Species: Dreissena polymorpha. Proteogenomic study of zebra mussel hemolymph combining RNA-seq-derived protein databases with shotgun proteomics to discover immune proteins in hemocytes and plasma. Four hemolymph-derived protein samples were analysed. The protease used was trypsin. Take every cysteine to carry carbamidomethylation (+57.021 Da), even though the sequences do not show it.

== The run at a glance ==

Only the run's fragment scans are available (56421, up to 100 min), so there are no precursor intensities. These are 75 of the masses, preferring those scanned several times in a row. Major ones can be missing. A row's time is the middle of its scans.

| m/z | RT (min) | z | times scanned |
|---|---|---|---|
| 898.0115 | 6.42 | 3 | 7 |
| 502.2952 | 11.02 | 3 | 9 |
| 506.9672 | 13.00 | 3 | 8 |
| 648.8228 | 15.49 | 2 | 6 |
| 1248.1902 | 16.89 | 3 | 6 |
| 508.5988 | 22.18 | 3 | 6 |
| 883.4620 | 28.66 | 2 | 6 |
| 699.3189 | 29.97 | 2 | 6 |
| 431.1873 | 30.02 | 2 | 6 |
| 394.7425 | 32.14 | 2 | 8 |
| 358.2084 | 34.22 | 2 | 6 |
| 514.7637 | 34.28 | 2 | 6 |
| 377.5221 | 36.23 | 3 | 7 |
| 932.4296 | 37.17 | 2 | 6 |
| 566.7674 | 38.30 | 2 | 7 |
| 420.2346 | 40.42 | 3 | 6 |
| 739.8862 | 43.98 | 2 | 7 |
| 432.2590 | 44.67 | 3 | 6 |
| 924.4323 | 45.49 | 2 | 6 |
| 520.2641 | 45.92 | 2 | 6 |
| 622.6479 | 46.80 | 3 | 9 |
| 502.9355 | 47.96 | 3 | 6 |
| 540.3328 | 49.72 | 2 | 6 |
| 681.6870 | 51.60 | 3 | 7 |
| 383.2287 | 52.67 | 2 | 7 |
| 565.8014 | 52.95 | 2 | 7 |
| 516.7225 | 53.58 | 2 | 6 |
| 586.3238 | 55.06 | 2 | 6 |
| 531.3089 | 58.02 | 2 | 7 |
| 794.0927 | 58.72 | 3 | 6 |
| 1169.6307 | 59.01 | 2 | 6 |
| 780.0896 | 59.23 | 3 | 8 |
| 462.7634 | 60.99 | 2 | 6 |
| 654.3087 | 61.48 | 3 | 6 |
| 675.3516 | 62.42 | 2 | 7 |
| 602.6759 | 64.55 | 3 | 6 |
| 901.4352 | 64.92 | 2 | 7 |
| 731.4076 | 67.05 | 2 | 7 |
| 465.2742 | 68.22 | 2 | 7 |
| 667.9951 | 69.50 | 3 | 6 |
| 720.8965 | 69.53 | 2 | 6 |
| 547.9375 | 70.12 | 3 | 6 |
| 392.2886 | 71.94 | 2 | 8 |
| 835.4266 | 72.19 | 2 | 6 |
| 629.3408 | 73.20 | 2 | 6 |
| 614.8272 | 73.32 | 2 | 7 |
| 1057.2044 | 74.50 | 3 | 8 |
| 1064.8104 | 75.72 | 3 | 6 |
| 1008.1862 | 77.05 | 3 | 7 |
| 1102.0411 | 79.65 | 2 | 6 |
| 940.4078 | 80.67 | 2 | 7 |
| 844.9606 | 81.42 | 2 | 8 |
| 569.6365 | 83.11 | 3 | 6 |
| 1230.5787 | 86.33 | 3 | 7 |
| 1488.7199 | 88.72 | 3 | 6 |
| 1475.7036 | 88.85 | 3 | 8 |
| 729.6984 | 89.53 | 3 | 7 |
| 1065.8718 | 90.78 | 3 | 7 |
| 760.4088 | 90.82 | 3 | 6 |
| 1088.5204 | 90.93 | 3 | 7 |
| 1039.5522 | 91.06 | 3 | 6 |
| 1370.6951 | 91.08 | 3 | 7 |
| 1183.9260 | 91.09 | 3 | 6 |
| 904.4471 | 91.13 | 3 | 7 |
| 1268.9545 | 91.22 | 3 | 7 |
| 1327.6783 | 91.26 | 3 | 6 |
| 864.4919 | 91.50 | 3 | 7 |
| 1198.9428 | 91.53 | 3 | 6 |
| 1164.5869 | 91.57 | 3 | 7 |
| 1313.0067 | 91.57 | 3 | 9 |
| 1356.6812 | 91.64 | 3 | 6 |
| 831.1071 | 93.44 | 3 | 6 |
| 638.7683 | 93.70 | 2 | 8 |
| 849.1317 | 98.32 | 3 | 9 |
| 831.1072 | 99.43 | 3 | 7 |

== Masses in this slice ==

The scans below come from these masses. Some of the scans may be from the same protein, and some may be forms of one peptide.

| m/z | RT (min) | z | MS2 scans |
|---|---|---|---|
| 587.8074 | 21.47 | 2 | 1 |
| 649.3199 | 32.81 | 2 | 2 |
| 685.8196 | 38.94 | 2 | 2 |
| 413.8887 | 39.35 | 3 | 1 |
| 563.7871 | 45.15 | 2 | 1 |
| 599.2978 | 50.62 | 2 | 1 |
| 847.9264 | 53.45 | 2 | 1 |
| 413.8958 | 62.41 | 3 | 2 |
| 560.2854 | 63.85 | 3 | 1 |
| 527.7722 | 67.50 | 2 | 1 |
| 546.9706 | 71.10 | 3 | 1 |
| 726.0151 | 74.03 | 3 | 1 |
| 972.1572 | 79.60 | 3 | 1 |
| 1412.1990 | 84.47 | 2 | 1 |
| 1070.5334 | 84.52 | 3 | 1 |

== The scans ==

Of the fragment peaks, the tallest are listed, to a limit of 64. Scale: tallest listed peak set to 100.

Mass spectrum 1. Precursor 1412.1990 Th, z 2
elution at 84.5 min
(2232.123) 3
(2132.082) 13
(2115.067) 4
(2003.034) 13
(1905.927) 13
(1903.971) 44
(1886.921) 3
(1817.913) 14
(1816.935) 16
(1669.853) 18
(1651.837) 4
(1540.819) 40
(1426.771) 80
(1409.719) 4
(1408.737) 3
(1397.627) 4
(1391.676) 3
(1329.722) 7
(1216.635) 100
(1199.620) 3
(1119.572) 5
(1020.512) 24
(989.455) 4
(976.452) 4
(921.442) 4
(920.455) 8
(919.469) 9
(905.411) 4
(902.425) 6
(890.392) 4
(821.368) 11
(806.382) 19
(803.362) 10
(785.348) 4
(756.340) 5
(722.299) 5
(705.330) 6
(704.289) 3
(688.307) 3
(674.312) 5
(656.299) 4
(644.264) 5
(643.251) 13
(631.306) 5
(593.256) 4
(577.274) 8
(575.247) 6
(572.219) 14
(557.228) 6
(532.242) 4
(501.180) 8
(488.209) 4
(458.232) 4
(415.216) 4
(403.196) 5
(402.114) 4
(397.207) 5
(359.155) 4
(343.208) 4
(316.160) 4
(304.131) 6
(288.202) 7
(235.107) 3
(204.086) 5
Fragment matches:
- y2, 288.202
- y4, 577.274
- y5, 705.330
- y6, 806.382
- y7, 919.469
- y8, 1020.512
- y9, 1119.572
- y10, 1216.635
- y11, 1329.722
- y12, 1426.771
- y13, 1540.819
- y14, 1669.853
- y15, 1816.935
- y16, 1903.971
- y17, 2003.034
- y18, 2132.082
- b4, 359.155
- b6, 593.256
- b8, 821.368
- b13, 1397.627
- y5-NH3, 688.307
- y10-NH3, 1199.620
- y12-H2O, 1408.737
- y12-NH3, 1409.719
- y14-H2O, 1651.837
- y18-NH3, 2115.067
- b5-H2O, 488.209
- b6-H2O, 575.247
- b7-H2O, 674.312
- b8-H2O, 803.362
- b9-H2O, 902.425
- b10-H2O, 989.455
- b18-H2O, 1886.921
- internal-SF, 235.107
- internal-SVEV, 415.216
Top hit: VGDSFSVEVSFENPLPVTLTQCELR
Match confidence: confident, 99%
Runners-up: nothing close
Source protein: Transglutaminase-like domain-containing protein (DPMN_169876, A0A9D4DXB5)

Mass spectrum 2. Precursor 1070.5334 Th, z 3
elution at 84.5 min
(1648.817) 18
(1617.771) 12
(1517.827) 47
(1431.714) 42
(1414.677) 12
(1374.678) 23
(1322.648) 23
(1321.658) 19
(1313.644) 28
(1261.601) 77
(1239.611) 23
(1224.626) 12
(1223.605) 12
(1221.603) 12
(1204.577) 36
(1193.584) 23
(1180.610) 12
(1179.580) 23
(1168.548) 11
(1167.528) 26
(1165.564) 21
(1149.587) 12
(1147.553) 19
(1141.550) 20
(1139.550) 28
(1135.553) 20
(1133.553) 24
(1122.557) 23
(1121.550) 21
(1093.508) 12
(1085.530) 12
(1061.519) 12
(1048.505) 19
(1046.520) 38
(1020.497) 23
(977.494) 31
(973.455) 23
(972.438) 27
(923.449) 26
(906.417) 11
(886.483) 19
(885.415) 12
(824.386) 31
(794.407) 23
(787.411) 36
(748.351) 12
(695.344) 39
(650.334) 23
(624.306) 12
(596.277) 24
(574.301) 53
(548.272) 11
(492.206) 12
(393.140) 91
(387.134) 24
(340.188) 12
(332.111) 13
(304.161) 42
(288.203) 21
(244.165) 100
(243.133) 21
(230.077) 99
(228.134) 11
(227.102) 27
Fragment matches:
- y2, 244.165
- y5, 574.301
- y7, 787.411
- y8, 886.483
- y9, 1046.520
- y10, 1147.553
- y11, 1204.577
- y12, 1261.601
- y13, 1374.678
- y14, 1431.714
- y15, 1617.771
- b6, 695.344
- b7, 794.407
- b8, 923.449
- b9, 1020.497
- b10, 1121.550
- y14-NH3, 1414.677
- y21-H2O++, 1085.530
- internal-GLG, 228.134
- b10 isotope, 1122.557
Top hit: VAVFDYVEPTPIGTTWGLGGTCVNVGCIPK as its M+2 isotope
Match confidence: confident, 99%
Runners-up: nothing close
Source protein: Uncharacterized protein (DPMN_121039, A0A9D4JP42)

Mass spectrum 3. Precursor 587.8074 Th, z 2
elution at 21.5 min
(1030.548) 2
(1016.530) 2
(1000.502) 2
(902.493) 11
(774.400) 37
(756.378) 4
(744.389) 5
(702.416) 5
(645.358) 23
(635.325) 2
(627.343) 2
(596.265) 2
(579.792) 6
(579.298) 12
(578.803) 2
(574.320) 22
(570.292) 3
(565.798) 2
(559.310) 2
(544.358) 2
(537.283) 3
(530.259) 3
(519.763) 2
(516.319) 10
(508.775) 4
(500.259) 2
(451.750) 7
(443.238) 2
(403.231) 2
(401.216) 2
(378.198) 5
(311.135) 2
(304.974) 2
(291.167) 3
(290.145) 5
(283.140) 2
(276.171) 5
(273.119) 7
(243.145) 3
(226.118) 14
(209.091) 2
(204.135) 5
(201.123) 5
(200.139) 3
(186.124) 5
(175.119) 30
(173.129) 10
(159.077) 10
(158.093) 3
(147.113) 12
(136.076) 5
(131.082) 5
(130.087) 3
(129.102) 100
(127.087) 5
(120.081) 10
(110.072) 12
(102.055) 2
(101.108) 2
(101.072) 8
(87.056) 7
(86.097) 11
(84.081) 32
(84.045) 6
Fragment matches:
- y1, 175.119
- y2, 290.145
- y3, 403.231
- y4, 516.319
- y5, 645.358
- y6, 774.400
- y7, 902.493
- y7++, 451.750
- y8, 1016.530
- y8++, 508.775
- y9++, 537.283
- b2, 159.077
- b3, 273.119
- b4, 401.216
- b5, 530.259
- b8++, 443.238
- b9, 1000.502
- y1-NH3, 158.093
- y5-H2O, 627.343
- y6-H2O, 756.378
- y8-NH3++, 500.259
- a2, 131.082
- precursor-H2O++, 578.803
- precursor-NH3++, 579.298
- immonium E-H2O, 84.045
- immonium K-NH3, 84.081
- immonium L/I, 86.097
- immonium N, 87.056
- immonium K, 101.108
- immonium E, 102.055
Top hit: TGNKEELIDR
Match confidence: confident, 99%
Runners-up: nothing close
Source protein: DEK-C domain-containing protein (DPMN_081428, A0A9D3Y4Y4)

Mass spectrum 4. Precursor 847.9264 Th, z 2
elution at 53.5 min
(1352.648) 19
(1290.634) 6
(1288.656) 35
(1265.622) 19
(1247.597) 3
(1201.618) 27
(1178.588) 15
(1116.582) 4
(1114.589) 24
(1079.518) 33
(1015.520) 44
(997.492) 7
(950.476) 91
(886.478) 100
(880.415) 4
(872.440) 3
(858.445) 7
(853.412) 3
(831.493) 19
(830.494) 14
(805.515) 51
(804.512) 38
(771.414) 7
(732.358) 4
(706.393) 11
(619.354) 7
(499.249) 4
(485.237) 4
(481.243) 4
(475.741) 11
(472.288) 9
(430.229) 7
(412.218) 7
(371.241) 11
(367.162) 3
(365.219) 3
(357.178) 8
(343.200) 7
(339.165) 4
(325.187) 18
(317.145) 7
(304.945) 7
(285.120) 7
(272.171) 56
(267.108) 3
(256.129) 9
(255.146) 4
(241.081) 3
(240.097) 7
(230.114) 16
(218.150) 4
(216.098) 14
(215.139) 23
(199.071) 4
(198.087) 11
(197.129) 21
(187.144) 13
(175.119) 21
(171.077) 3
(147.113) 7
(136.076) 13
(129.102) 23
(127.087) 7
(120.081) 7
Fragment matches:
- y1, 175.119
- y2, 272.171
- y3, 371.241
- y4, 472.288
- y5, 619.354
- y6, 706.393
- y7, 853.412
- y8, 950.476
- y8++, 475.741
- y9, 1079.518
- y10, 1178.588
- y11, 1265.622
- y12, 1352.648
- b2, 215.139
- b3, 343.200
- b4, 430.229
- y2-NH3, 255.146
- y8-CH4SO, 886.478
- y9-CH4SO, 1015.520
- y10-CH4SO, 1114.589
- y11-CH4SO, 1201.618
- y11-H2O, 1247.597
- y12-CH4SO, 1288.656
- b2-H2O, 197.129
- b3-H2O, 325.187
- b4-H2O, 412.218
- b5-H2O, 499.249
- a2, 187.144
- internal-QS-H2O, 198.087
- internal-QS, 216.098
- internal-TQ, 230.114
- internal-TQS, 317.145
- immonium F, 120.081
Top hit: LTQSSVEPM[+15.9949]SFTVPR
Match confidence: confident, 99%
Runners-up: nothing close
Source protein: Coronin (DPMN_056137, A0A9D4CSN0)

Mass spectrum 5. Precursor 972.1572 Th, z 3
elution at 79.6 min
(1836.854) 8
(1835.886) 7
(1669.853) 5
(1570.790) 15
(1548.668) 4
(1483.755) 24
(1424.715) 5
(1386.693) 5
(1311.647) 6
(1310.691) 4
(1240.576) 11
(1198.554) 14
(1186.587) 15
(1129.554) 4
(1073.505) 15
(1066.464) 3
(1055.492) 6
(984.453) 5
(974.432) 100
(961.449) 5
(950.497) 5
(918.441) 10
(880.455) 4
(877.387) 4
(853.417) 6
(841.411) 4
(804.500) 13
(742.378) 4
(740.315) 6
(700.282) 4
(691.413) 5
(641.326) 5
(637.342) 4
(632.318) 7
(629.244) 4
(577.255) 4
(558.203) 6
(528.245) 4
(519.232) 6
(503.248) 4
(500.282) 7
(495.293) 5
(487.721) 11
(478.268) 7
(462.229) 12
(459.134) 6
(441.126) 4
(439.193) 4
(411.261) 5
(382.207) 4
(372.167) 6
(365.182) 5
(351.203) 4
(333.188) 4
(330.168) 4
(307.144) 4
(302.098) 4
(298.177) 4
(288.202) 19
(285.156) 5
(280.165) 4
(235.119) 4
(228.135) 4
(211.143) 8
Fragment matches:
- y3, 333.188
- y4, 462.229
- y5, 577.255
- y6, 740.315
- y7, 877.387
- y7++, 439.193
- y8, 974.432
- y8++, 487.721
- y9, 1073.505
- y10, 1186.587
- y12, 1386.693
- y13, 1483.755
- y13++, 742.378
- y14, 1570.790
- y15, 1669.853
- b3, 285.156
- b4, 382.207
- b5, 495.293
- y9-H2O, 1055.492
- y9-H2O++, 528.245
- b4-NH3, 365.182
- b5-NH3, 478.268
- b6-NH3, 641.326
- b24-NH3++, 1311.647
- internal-PL, 211.143
- internal-PH, 235.119
- internal-PSI-H2O, 280.165
- internal-PSI, 298.177
- internal-DEG, 302.098
- internal-TLD, 330.168
- internal-PSIL, 411.261
- internal-PLYE, 503.248
Top hit: LGNPLYEETLDVSPSILVPHYDEGTR
Match confidence: confident, 99%
Runners-up: nothing close
Source protein: Coronin (DPMN_056137, A0A9D4CSN0)

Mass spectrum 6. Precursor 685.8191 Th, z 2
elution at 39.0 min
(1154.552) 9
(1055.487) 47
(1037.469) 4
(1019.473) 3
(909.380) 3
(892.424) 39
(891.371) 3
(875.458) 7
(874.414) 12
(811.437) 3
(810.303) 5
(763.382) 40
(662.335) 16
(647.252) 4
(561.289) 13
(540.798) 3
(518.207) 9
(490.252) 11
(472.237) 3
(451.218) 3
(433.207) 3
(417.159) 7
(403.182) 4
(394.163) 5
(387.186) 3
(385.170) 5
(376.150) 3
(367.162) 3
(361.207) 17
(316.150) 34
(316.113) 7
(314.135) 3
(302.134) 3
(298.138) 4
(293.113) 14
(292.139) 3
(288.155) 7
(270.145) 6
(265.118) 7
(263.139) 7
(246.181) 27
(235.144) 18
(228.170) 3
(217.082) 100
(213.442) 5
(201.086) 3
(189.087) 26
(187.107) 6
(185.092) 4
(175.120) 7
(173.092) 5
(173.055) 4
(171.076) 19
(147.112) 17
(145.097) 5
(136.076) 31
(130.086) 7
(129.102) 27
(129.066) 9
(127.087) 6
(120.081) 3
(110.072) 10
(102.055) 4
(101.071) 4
Fragment matches:
- y1, 147.112
- y2, 246.181
- y3, 361.207
- y4, 490.252
- y5, 561.289
- y6, 662.335
- y7, 763.382
- y8, 892.424
- y9, 1055.487
- y10, 1154.552
- b2, 217.082
- b3, 316.150
- y1-H2O, 129.102
- y1-NH3, 130.086
- y2-H2O, 228.170
- y4-H2O, 472.237
- y8-H2O, 874.414
- y9-H2O, 1037.469
- b3-H2O, 298.138
- a2, 189.087
- a3, 288.155
- internal-TA-CO, 145.097
- internal-TA, 173.092
- internal-AE, 201.086
- internal-VY-CO, 235.144
- internal-VY, 263.139
- internal-YE-CO, 265.118
- internal-YE, 293.113
- internal-TAE, 302.134
- internal-AED, 316.113
- internal-YET-H2O, 376.150
- internal-YET, 394.163
- internal-ETTA, 403.182
- internal-TAED, 417.159
- immonium E, 102.055
- immonium Y, 136.076
Top hit: TDVYETTAEDVK
Match confidence: confident, 99%
Runners-up: nothing close
Source protein: Transglutaminase-like domain-containing protein (DPMN_169876, A0A9D4DXB5)

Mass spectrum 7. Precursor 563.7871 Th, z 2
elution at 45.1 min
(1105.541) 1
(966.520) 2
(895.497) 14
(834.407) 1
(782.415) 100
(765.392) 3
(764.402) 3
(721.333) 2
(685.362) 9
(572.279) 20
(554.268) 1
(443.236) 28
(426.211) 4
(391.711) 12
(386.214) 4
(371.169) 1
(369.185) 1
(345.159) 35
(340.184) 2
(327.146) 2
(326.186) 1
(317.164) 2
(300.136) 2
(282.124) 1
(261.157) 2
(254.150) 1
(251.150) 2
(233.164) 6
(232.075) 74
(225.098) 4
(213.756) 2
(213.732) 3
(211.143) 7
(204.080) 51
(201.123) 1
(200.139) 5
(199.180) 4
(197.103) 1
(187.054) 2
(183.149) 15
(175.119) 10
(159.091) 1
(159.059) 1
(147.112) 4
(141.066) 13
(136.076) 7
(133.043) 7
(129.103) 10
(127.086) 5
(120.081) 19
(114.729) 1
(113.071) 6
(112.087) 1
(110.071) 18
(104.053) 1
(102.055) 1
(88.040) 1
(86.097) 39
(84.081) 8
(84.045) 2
Fragment matches:
- y1, 175.119
- y4, 386.214
- y5, 443.236
- y6, 572.279
- y7, 685.362
- y8, 782.415
- y8++, 391.711
- y9, 895.497
- b2, 232.075
- b3, 345.159
- y4-NH3, 369.185
- y5-NH3, 426.211
- y6-H2O, 554.268
- y8-H2O, 764.402
- y8-NH3, 765.392
- b3-H2O, 327.146
- a1, 133.043
- a2, 204.080
- a3, 317.164
- internal-LP-CO, 183.149
- internal-LP, 211.143
- internal-PIE, 340.184
- immonium E-H2O, 84.045
- immonium L/I, 86.097
- immonium E, 102.055
- immonium R-NH3, 112.087
Top hit: CALPIEGPGGR
Match confidence: confident, 99%
Runners-up: nothing close
Source protein: Coronin (DPMN_056137, A0A9D4CSN0)

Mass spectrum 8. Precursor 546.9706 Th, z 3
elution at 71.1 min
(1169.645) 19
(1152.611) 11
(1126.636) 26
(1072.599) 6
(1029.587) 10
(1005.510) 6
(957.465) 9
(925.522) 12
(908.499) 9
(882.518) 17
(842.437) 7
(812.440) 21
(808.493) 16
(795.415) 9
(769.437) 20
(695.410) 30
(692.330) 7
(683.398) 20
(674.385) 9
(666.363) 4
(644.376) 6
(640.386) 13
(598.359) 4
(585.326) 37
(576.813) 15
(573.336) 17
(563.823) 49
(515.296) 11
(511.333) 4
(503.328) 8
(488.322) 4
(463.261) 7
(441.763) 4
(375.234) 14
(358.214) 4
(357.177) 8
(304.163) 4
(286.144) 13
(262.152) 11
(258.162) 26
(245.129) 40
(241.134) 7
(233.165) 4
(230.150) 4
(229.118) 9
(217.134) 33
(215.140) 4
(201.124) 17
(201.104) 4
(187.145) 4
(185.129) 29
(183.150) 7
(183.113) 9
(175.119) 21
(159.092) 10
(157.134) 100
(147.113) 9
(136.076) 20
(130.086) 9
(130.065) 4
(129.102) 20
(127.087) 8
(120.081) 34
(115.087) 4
Fragment matches: -
Top hit: no peptide assigned

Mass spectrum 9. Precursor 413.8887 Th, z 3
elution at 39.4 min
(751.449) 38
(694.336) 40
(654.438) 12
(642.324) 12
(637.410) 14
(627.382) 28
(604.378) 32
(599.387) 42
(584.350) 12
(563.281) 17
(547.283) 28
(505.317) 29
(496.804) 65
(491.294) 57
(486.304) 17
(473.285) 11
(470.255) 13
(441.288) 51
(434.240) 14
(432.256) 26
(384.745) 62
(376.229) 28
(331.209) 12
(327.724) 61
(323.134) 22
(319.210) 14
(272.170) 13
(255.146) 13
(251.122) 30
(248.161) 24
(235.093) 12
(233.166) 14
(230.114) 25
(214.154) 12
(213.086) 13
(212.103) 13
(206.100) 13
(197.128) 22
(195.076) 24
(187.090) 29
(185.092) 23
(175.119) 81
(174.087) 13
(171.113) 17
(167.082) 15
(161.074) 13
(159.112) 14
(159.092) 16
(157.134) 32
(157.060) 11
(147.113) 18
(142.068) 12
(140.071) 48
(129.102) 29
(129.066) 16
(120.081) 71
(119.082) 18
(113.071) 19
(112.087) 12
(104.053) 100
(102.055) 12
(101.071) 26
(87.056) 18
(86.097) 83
Fragment matches:
- y1, 175.119
- y4, 491.294
- y5, 604.378
- y6, 751.449
- y6++, 376.229
- y8++, 470.255
- y4-H2O, 473.285
- a1, 87.056
- a2, 174.087
- immonium L/I, 86.097
- immonium M, 104.053
- immonium R-NH3, 112.087
- immonium F, 120.081
Top hit: NSVGMFISTKR
Match confidence: confident, 99%
Runners-up: nothing close
Source protein: Transglutaminase-like domain-containing protein (DPMN_169876, A0A9D4DXB5)

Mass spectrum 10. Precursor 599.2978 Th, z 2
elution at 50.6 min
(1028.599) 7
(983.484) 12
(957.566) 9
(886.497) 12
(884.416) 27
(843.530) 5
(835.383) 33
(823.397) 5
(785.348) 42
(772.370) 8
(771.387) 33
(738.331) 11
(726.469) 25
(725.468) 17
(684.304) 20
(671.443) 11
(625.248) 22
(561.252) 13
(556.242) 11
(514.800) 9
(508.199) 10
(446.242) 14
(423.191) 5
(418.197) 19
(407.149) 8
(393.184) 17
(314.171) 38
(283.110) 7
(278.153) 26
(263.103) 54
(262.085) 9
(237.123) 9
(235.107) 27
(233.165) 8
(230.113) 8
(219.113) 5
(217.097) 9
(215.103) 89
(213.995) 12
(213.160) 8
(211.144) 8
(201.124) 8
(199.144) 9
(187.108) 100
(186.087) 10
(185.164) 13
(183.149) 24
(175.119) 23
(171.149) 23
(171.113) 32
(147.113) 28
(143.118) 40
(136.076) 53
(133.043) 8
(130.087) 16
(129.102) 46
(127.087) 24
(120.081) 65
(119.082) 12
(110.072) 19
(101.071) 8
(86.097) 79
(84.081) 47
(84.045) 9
Fragment matches:
- y1, 147.113
- y2, 278.153
- y3, 393.184
- y4, 556.242
- y6, 684.304
- y7, 785.348
- y8, 884.416
- y9, 983.484
- b2, 215.103
- b3, 314.171
- y1-H2O, 129.102
- y1-NH3, 130.087
- a2, 187.108
- internal-TGA, 230.113
- immonium K-NH3, 84.081
- immonium Y, 136.076
Top hit: N[+0.9840]VVVTGAYDMK
Match confidence: probable, 90%
Runners-up: nothing close
Source protein: Coronin (DPMN_056137, A0A9D4CSN0)

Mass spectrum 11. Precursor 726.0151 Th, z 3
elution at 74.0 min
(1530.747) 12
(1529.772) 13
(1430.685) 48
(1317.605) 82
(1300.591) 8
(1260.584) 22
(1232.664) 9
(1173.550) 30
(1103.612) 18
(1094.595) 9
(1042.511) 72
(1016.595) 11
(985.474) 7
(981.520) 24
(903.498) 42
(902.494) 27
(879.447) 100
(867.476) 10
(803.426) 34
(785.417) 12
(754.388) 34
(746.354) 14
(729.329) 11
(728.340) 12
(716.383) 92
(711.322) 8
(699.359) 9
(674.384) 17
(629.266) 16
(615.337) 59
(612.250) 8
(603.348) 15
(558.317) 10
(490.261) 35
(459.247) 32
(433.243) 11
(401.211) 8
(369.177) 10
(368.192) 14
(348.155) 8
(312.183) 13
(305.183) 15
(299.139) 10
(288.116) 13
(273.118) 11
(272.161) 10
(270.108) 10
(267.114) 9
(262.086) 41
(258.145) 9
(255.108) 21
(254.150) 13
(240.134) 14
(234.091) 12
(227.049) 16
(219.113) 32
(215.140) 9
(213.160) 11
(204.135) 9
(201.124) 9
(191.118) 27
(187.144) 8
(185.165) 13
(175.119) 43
Fragment matches:
- y1, 175.119
- y3, 459.247
- y4, 558.317
- y5, 615.337
- y6, 716.383
- y7, 879.447
- y8, 1042.511
- y9, 1173.550
- y10, 1260.584
- y11, 1317.605
- y12, 1430.685
- b2, 262.086
- b7, 746.354
- y6-NH3, 699.359
- b6-H2O, 629.266
- b7-H2O, 728.340
- b7-NH3, 729.329
- b10-H2O, 985.474
- a2, 234.091
- internal-LV-CO, 185.165
- internal-TL-CO, 187.144
- internal-LV, 213.160
- internal-TL, 215.140
- internal-LGS-H2O, 240.134
- internal-GTL-H2O, 254.150
- internal-NGT-H2O, 255.108
- internal-LGS, 258.145
- internal-GTL, 272.161
- internal-NGT, 273.118
Top hit: TCNGTLVLGSMYYTGVFHR
Match confidence: confident, 99%
Runners-up: nothing close
Source protein: Transglutaminase-like domain-containing protein (DPMN_169876, A0A9D4DXB5)
Another precursor seems to contribute: FAESLVEAIGGATGK, 2+, precursor 725.38. Ions: y2 204.135, b2 219.113, y3 305.183, b3 348.155, y5 433.243, y6 490.261, y7 603.348, y8 674.384, y9 803.426, y10 902.494

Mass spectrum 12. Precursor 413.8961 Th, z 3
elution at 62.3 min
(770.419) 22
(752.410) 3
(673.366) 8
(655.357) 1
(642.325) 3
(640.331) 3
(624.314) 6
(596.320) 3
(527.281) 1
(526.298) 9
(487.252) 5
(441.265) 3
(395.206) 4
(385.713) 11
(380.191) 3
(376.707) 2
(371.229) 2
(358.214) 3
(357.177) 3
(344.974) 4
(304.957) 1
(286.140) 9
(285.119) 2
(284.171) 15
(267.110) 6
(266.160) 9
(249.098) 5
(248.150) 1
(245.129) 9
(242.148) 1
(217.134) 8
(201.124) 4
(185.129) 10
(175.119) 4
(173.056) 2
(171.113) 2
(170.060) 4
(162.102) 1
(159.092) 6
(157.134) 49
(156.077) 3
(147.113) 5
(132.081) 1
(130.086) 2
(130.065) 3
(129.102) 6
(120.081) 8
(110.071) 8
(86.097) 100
Fragment matches:
- y1, 147.113
- y2, 284.171
- y4, 526.298
- y5, 673.366
- y6, 770.419
- y6++, 385.713
- b2, 185.129
- b3, 242.148
- b4, 357.177
- y1-H2O, 129.102
- y1-NH3, 130.086
- y2-H2O, 266.160
- y3-H2O, 395.206
- y5-H2O, 655.357
- y6-H2O, 752.410
- y6-H2O++, 376.707
- a2, 157.134
- internal-LG, 171.113
- internal-GD, 173.056
- internal-PF-CO, 217.134
- internal-PF, 245.129
- internal-EH-H2O, 249.098
- internal-EH, 267.110
- internal-LGD, 286.140
- internal-IPF, 358.214
- internal-IEH, 380.191
- internal-PFIE, 487.252
- internal-PFIEH, 624.314
- immonium L/I, 86.097
- immonium H, 110.071
- immonium F, 120.081
Top hit: ALGDIPFIEHK
Match confidence: confident, 99%
Runners-up: nothing close
Source protein: DEK-C domain-containing protein (DPMN_081428, A0A9D3Y4Y4)

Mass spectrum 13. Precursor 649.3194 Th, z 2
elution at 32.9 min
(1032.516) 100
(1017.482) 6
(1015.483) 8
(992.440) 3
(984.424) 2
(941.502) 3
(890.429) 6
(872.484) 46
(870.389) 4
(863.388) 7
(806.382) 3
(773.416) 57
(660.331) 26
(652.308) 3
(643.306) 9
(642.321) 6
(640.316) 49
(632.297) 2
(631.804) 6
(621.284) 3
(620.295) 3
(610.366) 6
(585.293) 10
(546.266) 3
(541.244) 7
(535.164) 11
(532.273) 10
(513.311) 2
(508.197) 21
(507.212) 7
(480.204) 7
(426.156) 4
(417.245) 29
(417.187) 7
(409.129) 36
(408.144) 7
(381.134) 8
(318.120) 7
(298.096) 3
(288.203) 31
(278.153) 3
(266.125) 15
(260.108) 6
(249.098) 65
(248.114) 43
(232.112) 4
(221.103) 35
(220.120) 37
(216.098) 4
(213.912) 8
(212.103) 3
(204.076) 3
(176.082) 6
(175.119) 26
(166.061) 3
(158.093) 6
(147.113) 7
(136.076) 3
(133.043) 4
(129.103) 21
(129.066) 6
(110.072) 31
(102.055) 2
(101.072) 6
Fragment matches:
- y1, 175.119
- y2, 288.203
- y3, 417.245
- y4, 532.273
- y5, 660.331
- y6, 773.416
- y7, 872.484
- y8, 1032.516
- y9++, 585.293
- b2, 266.125
- b3, 426.156
- y1-NH3, 158.093
- y5-H2O, 642.321
- y5-NH3, 643.306
- y8-NH3, 1015.483
- b2-H2O, 248.114
- b2-NH3, 249.098
- b3-H2O, 408.144
- b3-NH3, 409.129
- b4-H2O, 507.212
- b4-NH3, 508.197
- b5-H2O, 620.295
- b5-NH3, 621.284
- b7-H2O, 863.388
- a1, 101.072
- precursor-H2O++, 640.316
- internal-CV-CO, 232.112
- internal-CV, 260.108
- internal-HC, 298.096
- immonium E, 102.055
- immonium H, 110.072
- immonium C(cam), 133.043
Top hit: QHCVIQDELR
Match confidence: confident, 99%
Runners-up: nothing close
Source protein: Transglutaminase-like domain-containing protein (DPMN_169876, A0A9D4DXB5)

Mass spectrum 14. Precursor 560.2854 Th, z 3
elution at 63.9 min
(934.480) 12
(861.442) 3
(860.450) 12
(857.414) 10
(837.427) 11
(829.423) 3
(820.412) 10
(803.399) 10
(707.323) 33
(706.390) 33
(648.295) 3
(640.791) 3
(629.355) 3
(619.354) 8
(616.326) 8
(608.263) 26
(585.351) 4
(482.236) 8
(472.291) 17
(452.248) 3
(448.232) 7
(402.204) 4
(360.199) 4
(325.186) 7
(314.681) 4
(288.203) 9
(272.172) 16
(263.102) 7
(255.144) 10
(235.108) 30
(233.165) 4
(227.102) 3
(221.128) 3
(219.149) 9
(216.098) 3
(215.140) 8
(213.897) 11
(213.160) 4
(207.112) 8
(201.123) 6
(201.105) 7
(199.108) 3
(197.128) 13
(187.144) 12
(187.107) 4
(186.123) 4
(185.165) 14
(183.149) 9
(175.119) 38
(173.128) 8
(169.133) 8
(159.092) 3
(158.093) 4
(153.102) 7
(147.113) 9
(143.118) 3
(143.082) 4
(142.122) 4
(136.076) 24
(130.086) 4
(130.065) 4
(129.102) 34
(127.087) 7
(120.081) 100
Against scan 4, the neutral mass is about 16.00 Da lighter. The peaks in common include that scan's b2, y1, y2, y4, y5 and y6. Moved by the same mass: scan 4's y7 to 837.427, y8 to 934.480.
Fragment matches:
- y1, 175.119
- y2, 272.172
- y3++, 186.123
- y4, 472.291
- y5, 619.354
- y6, 706.390
- y7, 837.427
- y8, 934.480
- b2, 215.140
- b6, 616.326
- y1-NH3, 158.093
- y2-NH3, 255.144
- b2-H2O, 197.128
- b3-H2O, 325.186
- a2, 187.144
- internal-TV-CO, 173.128
- internal-SV, 187.107
- internal-EP-CO, 199.108
- internal-TV, 201.123
- internal-SF-CO, 207.112
- internal-QS, 216.098
- internal-EP, 227.102
- internal-SF, 235.108
- immonium F, 120.081
Top hit: LTQSSVEPMSFTVPR
Match confidence: confident, 99%
Runners-up: nothing close
Source protein: Coronin (DPMN_056137, A0A9D4CSN0)

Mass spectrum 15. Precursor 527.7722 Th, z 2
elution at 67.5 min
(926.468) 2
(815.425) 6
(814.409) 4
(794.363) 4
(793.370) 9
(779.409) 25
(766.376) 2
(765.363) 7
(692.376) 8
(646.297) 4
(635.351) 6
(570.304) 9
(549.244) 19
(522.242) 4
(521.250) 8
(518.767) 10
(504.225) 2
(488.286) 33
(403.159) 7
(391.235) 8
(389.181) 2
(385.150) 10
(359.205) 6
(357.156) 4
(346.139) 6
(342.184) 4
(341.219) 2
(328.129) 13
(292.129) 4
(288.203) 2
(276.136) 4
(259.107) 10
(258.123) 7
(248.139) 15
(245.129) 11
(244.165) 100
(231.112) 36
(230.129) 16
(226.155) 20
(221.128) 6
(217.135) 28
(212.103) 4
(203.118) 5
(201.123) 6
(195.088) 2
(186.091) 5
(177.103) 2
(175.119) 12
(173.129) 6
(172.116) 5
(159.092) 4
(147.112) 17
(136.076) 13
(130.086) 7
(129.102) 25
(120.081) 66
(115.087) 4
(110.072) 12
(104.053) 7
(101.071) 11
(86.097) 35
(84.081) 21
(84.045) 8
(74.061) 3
Fragment matches:
- y1, 147.112
- y2, 244.165
- y3, 391.235
- y4, 488.286
- y5, 635.351
- y6, 692.376
- y7, 779.409
- y8, 926.468
- b2, 276.136
- y1-H2O, 129.102
- y1-NH3, 130.086
- y2-H2O, 226.155
- b2-H2O, 258.123
- b2-NH3, 259.107
- b3-NH3, 346.139
- b4-NH3, 403.159
- b5-H2O, 549.244
- b6-H2O, 646.297
- b7-H2O, 793.370
- a1, 101.071
- a2, 248.139
- precursor-H2O++, 518.767
- internal-FP-CO, 217.135
- internal-FP, 245.129
- internal-FSG, 292.129
- internal-PFP, 342.184
- internal-SGFP, 389.181
- immonium Q-NH3, 84.045
- immonium K-NH3, 84.081
- immonium F, 120.081
Top hit: QFSGFPFPK
Match confidence: confident, 99%
Runners-up: nothing close
Source protein: DEK-C domain-containing protein (DPMN_081428, A0A9D3Y4Y4)

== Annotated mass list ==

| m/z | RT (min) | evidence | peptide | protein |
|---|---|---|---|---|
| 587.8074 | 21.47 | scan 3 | TGNKEELIDR | DEK-C domain-containing protein (A0A9D3Y4Y4) |
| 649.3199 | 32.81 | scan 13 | QHCVIQDELR | Transglutaminase-like domain-containing protein (A0A9D4DXB5) |
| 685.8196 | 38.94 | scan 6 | TDVYETTAEDVK | Transglutaminase-like domain-containing protein (A0A9D4DXB5) |
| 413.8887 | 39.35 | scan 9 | NSVGMFISTKR | Transglutaminase-like domain-containing protein (A0A9D4DXB5) |
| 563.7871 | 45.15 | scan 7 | CALPIEGPGGR | Coronin (A0A9D4CSN0) |
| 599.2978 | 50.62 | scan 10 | N[+0.9840]VVVTGAYDMK | Coronin (A0A9D4CSN0) |
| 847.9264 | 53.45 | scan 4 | LTQSSVEPM[+15.9949]SFTVPR | Coronin (A0A9D4CSN0) |
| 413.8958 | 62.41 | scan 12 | ALGDIPFIEHK | DEK-C domain-containing protein (A0A9D3Y4Y4) |
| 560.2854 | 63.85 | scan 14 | LTQSSVEPMSFTVPR | Coronin (A0A9D4CSN0) |
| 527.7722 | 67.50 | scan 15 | QFSGFPFPK | DEK-C domain-containing protein (A0A9D3Y4Y4) |
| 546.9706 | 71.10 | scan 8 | unassigned | - |
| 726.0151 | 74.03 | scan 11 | TCNGTLVLGSMYYTGVFHR | Transglutaminase-like domain-containing protein (A0A9D4DXB5) |
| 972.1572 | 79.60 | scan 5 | LGNPLYEETLDVSPSILVPHYDEGTR | Coronin (A0A9D4CSN0) |
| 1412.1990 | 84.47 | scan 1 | VGDSFSVEVSFENPLPVTLTQCELR | Transglutaminase-like domain-containing protein (A0A9D4DXB5) |
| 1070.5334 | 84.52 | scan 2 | VAVFDYVEPTPIGTTWGLGGTCVNVGCIPK as its M+2 isotope | Uncharacterized protein (A0A9D4JP42) |

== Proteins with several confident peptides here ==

- Scans 1, 6, 9, 11 and 13: 5 peptides of Transglutaminase-like domain-containing protein (DPMN_169876, A0A9D4DXB5). These scans cover residues 494-504, 551-562, 592-610, 662-671 and 687-711 of its 771 residues.
- Scans 3, 12 and 15: 3 peptides of DEK-C domain-containing protein (DPMN_081428, A0A9D3Y4Y4). These scans cover residues 130-140, 172-180 and 214-223 of its 453 residues.
- Scans 4, 5, 7, 10 and 14: 4 peptides of Coronin (DPMN_056137, A0A9D4CSN0). These scans cover residues 44-54, 141-151, 248-273 and 333-347 of its 425 residues.